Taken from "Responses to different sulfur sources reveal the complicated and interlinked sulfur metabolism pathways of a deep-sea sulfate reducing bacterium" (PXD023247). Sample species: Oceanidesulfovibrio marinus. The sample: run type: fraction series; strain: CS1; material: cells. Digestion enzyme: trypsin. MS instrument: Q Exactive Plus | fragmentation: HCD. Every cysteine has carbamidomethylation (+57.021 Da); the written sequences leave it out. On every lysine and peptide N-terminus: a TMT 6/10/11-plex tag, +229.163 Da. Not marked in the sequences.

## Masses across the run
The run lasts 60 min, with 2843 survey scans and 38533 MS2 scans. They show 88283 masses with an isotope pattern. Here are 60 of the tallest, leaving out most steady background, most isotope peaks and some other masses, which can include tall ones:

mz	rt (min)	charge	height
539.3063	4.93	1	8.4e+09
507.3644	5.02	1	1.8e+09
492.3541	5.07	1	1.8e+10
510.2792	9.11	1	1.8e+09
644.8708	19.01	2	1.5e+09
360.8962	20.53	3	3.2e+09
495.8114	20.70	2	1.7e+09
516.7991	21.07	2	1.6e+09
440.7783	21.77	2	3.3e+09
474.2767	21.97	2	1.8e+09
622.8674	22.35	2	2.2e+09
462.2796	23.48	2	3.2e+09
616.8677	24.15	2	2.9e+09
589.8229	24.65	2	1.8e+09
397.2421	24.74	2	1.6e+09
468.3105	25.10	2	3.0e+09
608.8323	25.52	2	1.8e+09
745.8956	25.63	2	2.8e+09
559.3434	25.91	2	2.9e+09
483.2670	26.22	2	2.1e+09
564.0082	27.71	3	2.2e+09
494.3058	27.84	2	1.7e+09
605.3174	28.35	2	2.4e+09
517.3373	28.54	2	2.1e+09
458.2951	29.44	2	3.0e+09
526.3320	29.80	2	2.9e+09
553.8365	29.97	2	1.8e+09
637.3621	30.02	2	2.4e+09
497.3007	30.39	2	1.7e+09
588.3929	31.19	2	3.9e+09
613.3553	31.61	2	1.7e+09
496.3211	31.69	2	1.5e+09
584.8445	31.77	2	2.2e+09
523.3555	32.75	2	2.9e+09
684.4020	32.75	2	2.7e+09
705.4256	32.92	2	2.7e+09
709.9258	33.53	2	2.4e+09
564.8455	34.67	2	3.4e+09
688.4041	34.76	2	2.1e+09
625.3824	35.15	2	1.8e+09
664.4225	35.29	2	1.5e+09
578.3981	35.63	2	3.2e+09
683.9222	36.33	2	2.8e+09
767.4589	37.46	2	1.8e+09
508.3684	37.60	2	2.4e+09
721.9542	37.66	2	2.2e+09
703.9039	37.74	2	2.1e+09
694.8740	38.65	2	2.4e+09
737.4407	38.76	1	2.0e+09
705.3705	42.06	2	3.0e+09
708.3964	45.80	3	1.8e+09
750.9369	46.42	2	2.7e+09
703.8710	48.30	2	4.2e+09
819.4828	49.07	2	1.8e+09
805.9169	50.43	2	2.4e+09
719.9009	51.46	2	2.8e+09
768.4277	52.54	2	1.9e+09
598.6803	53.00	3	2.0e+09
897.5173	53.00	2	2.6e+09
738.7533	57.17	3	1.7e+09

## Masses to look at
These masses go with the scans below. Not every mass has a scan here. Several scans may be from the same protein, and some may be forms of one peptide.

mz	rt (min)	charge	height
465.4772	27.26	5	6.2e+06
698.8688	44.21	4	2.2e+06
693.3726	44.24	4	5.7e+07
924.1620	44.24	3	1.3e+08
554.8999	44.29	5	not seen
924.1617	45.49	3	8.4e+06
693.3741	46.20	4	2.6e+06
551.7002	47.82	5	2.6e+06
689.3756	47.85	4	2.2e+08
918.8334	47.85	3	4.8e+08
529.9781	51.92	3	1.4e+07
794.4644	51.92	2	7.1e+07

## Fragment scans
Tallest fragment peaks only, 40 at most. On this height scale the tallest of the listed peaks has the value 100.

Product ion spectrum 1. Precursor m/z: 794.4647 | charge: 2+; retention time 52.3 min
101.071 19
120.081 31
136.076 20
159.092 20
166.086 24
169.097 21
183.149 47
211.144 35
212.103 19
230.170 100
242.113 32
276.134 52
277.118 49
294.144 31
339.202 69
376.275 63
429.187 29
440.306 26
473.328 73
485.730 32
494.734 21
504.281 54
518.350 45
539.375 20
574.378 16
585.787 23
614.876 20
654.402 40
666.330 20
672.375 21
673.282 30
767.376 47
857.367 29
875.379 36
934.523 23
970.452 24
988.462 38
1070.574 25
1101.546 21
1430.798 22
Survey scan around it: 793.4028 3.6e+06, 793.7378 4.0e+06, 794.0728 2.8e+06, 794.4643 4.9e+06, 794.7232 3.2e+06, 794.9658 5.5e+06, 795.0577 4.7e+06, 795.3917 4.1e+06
Proposed peptides:
- PLVDAVMDAAK, 99%
Peaks accounted for:
230.17 intact tag
376.28 y1
440.31 b2
518.35 y3
539.38 b3
654.40 b4
934.52 y7
1070.57 b8

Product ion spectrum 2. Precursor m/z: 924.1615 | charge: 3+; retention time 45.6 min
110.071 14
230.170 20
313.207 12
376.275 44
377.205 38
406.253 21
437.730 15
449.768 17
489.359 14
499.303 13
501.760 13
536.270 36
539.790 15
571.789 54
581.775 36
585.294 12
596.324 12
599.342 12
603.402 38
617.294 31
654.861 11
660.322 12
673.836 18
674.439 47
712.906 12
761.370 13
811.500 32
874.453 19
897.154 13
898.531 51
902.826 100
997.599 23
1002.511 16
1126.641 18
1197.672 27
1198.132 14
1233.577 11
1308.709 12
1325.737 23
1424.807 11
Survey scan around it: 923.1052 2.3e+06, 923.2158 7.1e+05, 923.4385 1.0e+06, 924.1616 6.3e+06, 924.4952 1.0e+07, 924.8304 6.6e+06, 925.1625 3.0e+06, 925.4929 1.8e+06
Proposed peptides:
- M[Oxidation]PADTLQCALVQAEVSHANIK, 99%
Peaks accounted for:
110.07 Imm-H
230.17 intact tag
376.28 y1
377.21 b1
406.25 y5^2+
449.77 y6^2+
489.36 y2
499.30 y7^2+
596.32 b4-CH4SO
599.34 y9^2+
603.40 y3
654.86 y10-NH3^2+
660.32 b4
674.44 y4
712.91 y11^2+
761.37 b5
811.50 y5
874.45 b6
898.53 y6
902.83 prec-CH4SO^3+
997.60 y7
1002.51 b7
1126.64 y8
1197.67 y9
1233.58 b9
1308.71 y10-NH3
1325.74 y10
1424.81 y11

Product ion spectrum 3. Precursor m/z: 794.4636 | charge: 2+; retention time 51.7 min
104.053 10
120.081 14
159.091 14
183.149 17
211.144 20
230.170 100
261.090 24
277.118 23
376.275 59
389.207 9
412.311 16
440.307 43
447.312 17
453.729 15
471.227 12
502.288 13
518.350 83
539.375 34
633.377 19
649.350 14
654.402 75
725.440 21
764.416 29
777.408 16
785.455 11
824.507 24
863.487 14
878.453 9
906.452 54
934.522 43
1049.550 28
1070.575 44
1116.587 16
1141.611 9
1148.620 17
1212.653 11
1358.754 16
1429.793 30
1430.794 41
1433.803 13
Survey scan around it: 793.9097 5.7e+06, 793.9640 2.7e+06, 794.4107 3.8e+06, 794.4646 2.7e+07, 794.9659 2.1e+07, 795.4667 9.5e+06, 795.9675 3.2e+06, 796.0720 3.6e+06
Same precursor as scan 1. Shared peaks include that scan's b2, b3, b4, b8, y1, y3 and y7.
Proposed peptides:
- PLVDAVMDAAK, 99%
Peaks accounted for:
104.05 Imm-M
230.17 intact tag
376.28 y1
412.31 a2
440.31 b2
447.31 y2
518.35 y3
539.38 b3
633.38 y4
654.40 b4
725.44 b5
764.42 y5
785.46 prec-H2O^2+
824.51 b6
863.49 y6
934.52 y7
1049.55 y8
1070.58 b8
1141.61 b9
1148.62 y9
1212.65 b10

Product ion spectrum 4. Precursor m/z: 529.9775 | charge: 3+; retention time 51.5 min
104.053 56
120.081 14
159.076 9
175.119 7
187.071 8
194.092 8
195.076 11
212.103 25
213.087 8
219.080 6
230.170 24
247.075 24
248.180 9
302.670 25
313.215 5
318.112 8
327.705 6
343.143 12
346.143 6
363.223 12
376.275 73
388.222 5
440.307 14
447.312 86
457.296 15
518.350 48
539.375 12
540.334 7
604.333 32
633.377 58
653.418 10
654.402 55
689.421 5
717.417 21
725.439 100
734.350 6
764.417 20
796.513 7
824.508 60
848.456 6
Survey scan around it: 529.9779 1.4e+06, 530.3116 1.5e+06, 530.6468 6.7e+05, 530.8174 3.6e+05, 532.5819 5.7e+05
The same neutral mass as scan 3, in a different charge state and at about the same time. The peaks in common include that scan's b4, b5, b6, y1, y2, y3, y4 and y5.
Proposed peptides:
- PLVDAVMDAAK, 99%
Peaks accounted for:
104.05 Imm-M
159.08 int. DA-CO
187.07 int. DA
219.08 int. MD-CO
230.17 intact tag
247.08 int. MD
318.11 int. MDA
346.14 int. VMD
376.28 y1
440.31 b2
447.31 y2
518.35 y3
539.38 b3
633.38 y4
654.40 b4
725.44 b5
764.42 y5
796.51 a6
824.51 b6

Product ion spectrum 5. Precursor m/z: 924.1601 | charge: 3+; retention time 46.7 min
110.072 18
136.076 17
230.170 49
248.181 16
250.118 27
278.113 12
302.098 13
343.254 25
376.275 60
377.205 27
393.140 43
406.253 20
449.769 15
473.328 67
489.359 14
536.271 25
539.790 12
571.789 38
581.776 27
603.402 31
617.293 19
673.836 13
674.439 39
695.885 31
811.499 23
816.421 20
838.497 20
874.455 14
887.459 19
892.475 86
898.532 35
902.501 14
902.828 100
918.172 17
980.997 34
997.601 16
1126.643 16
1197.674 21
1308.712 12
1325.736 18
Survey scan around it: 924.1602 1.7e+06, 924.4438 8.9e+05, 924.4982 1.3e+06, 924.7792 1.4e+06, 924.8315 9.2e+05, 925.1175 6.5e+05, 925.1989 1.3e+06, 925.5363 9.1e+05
Same precursor as scan 2. Shared peaks include that scan's y5, y5^2+, y6, y6^2+, y7, y8, y9 and y10.
Proposed peptides:
- M[Oxidation]PADTLQCALVQAEVSHANIK, 99%
Peaks accounted for:
110.07 Imm-H
230.17 intact tag
376.28 y1
377.21 b1
406.25 y5^2+
449.77 y6^2+
489.36 y2
603.40 y3
674.44 y4
811.50 y5
874.46 b6
898.53 y6
902.83 prec-CH4SO^3+
997.60 y7
1126.64 y8
1197.67 y9
1308.71 y10-NH3
1325.74 y10

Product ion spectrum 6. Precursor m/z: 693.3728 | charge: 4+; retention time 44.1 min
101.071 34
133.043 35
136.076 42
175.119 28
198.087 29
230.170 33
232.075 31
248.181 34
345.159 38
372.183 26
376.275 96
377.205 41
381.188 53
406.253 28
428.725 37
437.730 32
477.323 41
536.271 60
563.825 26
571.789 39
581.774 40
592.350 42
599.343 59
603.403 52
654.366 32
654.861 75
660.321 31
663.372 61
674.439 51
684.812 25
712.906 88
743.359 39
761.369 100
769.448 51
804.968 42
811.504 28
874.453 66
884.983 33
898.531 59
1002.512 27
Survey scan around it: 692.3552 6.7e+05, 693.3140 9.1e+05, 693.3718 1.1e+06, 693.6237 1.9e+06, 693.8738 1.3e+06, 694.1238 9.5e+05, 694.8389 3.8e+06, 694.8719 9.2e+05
The same neutral mass as scan 2, in a different charge state, but 2 min earlier. Shared peaks include that scan's y1, y3, y4, y5, y5^2+, y6, y9^2+ and y11^2+.
Proposed peptides:
- M[Oxidation]PADTLQCALVQAEVSHANIK, 99%
Peaks accounted for:
101.07 Imm-Q
133.04 Imm-C(cam)
230.17 intact tag
232.08 int. CA
345.16 int. CAL
376.28 y1
377.21 b1
406.25 y5^2+
563.83 y8^2+
599.34 y9^2+
603.40 y3
654.37 y10-H2O^2+
654.86 y10-NH3^2+
660.32 b4
663.37 y10^2+
674.44 y4
712.91 y11^2+
743.36 b5-H2O
761.37 b5
769.45 y12^2+
804.97 y13^2+
811.50 y5
874.45 b6
884.98 y14^2+
898.53 y6
1002.51 b7

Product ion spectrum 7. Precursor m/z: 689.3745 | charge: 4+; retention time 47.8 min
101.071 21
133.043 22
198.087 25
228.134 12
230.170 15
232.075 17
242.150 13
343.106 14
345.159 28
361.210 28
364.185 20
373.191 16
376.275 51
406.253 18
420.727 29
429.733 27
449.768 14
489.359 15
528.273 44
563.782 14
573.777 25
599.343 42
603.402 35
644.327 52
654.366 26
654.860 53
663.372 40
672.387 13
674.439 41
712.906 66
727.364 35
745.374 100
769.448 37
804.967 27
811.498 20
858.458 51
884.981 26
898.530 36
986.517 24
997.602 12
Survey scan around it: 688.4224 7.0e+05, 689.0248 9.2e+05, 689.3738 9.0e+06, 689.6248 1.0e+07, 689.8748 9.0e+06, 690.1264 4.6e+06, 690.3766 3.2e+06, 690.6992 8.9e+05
Compared with scan 5, the neutral mass is about 15.99 Da lighter. Shared peaks include scan 5's y2, y3, y4, y5, y5^2+, y6, y6^2+ and y7. Moved by the same mass: scan 5's b1 to 361.21, b6 to 858.46.
Proposed peptides:
- MPADTLQCALVQAEVSHANIK, 99%
Peaks accounted for:
101.07 Imm-Q
133.04 Imm-C(cam)
228.13 int. VQ
230.17 intact tag
232.08 int. CA
242.15 int. LQ
345.16 int. CAL
361.21 b1
376.28 y1
406.25 y5^2+
449.77 y6^2+
489.36 y2
599.34 y9^2+
603.40 y3
644.33 b4
654.37 y10-H2O^2+
654.86 y10-NH3^2+
663.37 y10^2+
674.44 y4
712.91 y11^2+
727.36 b5-H2O
745.37 b5
769.45 y12^2+
804.97 y13^2+
811.50 y5
858.46 b6
884.98 y14^2+
898.53 y6
986.52 b7
997.60 y7

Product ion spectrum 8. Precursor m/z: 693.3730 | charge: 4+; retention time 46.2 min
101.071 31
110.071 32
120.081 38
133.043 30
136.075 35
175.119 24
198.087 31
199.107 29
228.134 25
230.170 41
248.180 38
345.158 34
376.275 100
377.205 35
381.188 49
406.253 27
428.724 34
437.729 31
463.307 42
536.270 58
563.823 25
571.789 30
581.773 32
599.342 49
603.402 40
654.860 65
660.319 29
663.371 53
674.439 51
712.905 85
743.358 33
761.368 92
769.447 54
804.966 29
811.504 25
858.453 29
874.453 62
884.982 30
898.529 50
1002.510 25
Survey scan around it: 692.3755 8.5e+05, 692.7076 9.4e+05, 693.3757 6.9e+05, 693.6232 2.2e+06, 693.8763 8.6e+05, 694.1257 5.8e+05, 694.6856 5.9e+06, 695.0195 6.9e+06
Same neutral mass as scan 2, at another charge. Shared peaks include that scan's y1, y3, y4, y5, y5^2+, y6, y9^2+ and y11^2+.
Proposed peptides:
- M[Oxidation]PADTLQCALVQAEVSHANIK, 99%
Peaks accounted for:
101.07 Imm-Q
110.07 Imm-H
133.04 Imm-C(cam)
228.13 int. VQ
230.17 intact tag
345.16 int. CAL
376.28 y1
377.21 b1
406.25 y5^2+
563.82 y8^2+
599.34 y9^2+
603.40 y3
654.86 y10-NH3^2+
660.32 b4
663.37 y10^2+
674.44 y4
712.91 y11^2+
743.36 b5-H2O
761.37 b5
769.45 y12^2+
804.97 y13^2+
811.50 y5
874.45 b6
884.98 y14^2+
898.53 y6
1002.51 b7

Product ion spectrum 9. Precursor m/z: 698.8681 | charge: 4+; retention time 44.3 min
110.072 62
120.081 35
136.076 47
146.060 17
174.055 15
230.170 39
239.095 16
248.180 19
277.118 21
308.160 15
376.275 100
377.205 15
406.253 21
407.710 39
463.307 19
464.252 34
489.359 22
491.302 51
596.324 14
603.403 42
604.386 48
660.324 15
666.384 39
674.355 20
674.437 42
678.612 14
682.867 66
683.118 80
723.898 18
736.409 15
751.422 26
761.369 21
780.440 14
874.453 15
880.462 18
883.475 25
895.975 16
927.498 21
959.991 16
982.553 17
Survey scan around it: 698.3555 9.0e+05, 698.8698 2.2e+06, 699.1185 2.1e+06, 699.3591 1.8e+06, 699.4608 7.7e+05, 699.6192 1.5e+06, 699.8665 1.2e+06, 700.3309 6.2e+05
Against scan 8, the neutral mass is about 21.98 Da heavier. The peaks in common include that scan's b1, b4, b5, b6, y1, y3, y4 and y5^2+. Shifted by that mass, divided by the ion's charge: that scan's y11^2+ to 723.90, y12^2+ to 780.44, y14^2+ to 895.98.
Proposed peptides:
- M[Oxidation]PADTLQCALVQAEVSHANIK and a sodium ion in place of a proton (+21.982 Da), position not fixed by the fragments, 90%
Peaks accounted for:
110.07 Imm-H
230.17 intact tag
376.28 y1
377.21 b1
406.25 y5^2+
489.36 y2
596.32 b4-CH4SO
603.40 y3
660.32 b4
674.44 y4
682.87 prec-CH4SO^4+
683.12 prec-CH4SO^4+ M+1
723.90 y11^2+
761.37 b5
780.44 y12^2+
874.45 b6
895.98 y14^2+

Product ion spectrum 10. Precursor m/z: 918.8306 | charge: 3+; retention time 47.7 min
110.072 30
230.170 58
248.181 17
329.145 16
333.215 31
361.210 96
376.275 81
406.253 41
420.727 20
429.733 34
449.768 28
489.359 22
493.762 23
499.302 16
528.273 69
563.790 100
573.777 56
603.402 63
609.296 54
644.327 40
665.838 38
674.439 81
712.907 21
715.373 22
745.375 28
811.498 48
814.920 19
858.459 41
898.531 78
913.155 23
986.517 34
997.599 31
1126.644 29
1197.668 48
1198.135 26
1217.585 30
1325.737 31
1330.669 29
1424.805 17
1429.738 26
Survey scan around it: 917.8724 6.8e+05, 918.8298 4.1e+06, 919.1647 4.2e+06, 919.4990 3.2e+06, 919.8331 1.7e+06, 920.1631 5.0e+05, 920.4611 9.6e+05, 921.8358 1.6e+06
The same neutral mass as scan 7, at another charge and at about the same time. Recurring here: scan 7's y3, y4, y5, y5^2+, y6, y6^2+, y7 and y11^2+.
Proposed peptides:
- MPADTLQCALVQAEVSHANIK, 99%
Peaks accounted for:
110.07 Imm-H
230.17 intact tag
329.15 int. QAE
333.22 a1
361.21 b1
376.28 y1
406.25 y5^2+
449.77 y6^2+
489.36 y2
499.30 y7^2+
603.40 y3
644.33 b4
674.44 y4
712.91 y11^2+
745.38 b5
811.50 y5
858.46 b6
898.53 y6
913.16 prec-NH3^3+
986.52 b7
997.60 y7
1126.64 y8
1197.67 y9
1217.59 b9
1325.74 y10
1330.67 b10
1424.81 y11
1429.74 b11

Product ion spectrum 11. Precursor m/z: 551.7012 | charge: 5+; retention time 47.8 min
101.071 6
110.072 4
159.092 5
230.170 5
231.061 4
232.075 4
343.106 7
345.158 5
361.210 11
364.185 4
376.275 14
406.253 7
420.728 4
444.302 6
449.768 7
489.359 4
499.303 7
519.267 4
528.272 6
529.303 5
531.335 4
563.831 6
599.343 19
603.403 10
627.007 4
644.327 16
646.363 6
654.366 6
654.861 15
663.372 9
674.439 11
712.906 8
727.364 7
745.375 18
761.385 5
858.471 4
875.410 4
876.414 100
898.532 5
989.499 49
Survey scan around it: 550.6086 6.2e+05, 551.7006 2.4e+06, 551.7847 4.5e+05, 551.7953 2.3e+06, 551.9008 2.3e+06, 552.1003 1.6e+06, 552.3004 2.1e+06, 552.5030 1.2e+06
Same neutral mass as scan 10, in a different charge state and at about the same time. The peaks in common include that scan's y2, y3, y4, y5^2+, y6, y6^2+, y7^2+ and y11^2+.
Proposed peptides:
- MPADTLQCALVQAEVSHANIK, 99%
Peaks accounted for:
101.07 Imm-Q
110.07 Imm-H
230.17 intact tag
232.08 int. CA
345.16 int. CAL
361.21 b1
376.28 y1
406.25 y5^2+
449.77 y6^2+
489.36 y2
499.30 y7^2+
529.30 b3
599.34 y9^2+
603.40 y3
644.33 b4
654.37 y10-H2O^2+
654.86 y10-NH3^2+
663.37 y10^2+
674.44 y4
712.91 y11^2+
727.36 b5-H2O
745.38 b5
898.53 y6

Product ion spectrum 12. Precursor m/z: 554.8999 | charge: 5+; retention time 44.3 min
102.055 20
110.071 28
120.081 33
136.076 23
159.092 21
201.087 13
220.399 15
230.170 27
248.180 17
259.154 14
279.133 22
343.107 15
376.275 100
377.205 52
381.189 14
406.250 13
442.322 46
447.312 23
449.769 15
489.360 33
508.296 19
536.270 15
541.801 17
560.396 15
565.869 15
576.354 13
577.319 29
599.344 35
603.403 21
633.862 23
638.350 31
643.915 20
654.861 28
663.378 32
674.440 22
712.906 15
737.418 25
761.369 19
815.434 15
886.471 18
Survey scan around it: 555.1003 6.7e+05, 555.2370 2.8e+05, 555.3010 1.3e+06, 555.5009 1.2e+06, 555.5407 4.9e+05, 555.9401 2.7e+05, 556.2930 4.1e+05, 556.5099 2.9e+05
Same neutral mass as scan 8, at another charge, but 2 min earlier. Recurring here: that scan's b5, y1, y3, y4, y5^2+, y9^2+, y10^2+ and y11^2+.
Proposed peptides:
- M[Oxidation]PADTLQCALVQAEVSHANIK, 99%
Peaks accounted for:
102.06 Imm-E
110.07 Imm-H
201.09 int. AE
230.17 intact tag
376.28 y1
377.21 b1
406.25 y5^2+
449.77 y6^2+
489.36 y2
599.34 y9^2+
603.40 y3
654.86 y10-NH3^2+
663.38 y10^2+
674.44 y4
712.91 y11^2+
761.37 b5

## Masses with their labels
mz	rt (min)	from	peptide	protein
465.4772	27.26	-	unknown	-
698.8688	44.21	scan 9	M[Oxidation]PADTLQCALVQAEVSHANIK with a sodium ion in place of a proton (+21.982 Da); the site is not settled	2Fe-2S iron-sulfur cluster binding domain-containing protein (A0ABX6NH41)
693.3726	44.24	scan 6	M[Oxidation]PADTLQCALVQAEVSHANIK	2Fe-2S iron-sulfur cluster binding domain-containing protein (A0ABX6NH41)
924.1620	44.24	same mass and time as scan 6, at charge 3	M[Oxidation]PADTLQCALVQAEVSHANIK	2Fe-2S iron-sulfur cluster binding domain-containing protein (A0ABX6NH41)
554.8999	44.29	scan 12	M[Oxidation]PADTLQCALVQAEVSHANIK	2Fe-2S iron-sulfur cluster binding domain-containing protein (A0ABX6NH41)
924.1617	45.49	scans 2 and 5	M[Oxidation]PADTLQCALVQAEVSHANIK	2Fe-2S iron-sulfur cluster binding domain-containing protein (A0ABX6NH41)
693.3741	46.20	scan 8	M[Oxidation]PADTLQCALVQAEVSHANIK	2Fe-2S iron-sulfur cluster binding domain-containing protein (A0ABX6NH41)
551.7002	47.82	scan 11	MPADTLQCALVQAEVSHANIK	2Fe-2S iron-sulfur cluster binding domain-containing protein (A0ABX6NH41)
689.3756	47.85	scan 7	MPADTLQCALVQAEVSHANIK	2Fe-2S iron-sulfur cluster binding domain-containing protein (A0ABX6NH41)
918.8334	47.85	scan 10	MPADTLQCALVQAEVSHANIK	2Fe-2S iron-sulfur cluster binding domain-containing protein (A0ABX6NH41)
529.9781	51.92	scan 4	PLVDAVMDAAK	2Fe-2S iron-sulfur cluster binding domain-containing protein (A0ABX6NH41)
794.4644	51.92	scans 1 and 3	PLVDAVMDAAK	2Fe-2S iron-sulfur cluster binding domain-containing protein (A0ABX6NH41)

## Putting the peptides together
- Scans 1, 2, 3, 4, 5, 6, 7, 8, 9, 10, 11 and 12: 2 peptides of 2Fe-2S iron-sulfur cluster binding domain-containing protein (E8L03_11880, A0ABX6NH41). These scans cover residues 144-154 and 203-223 of its 907 residues.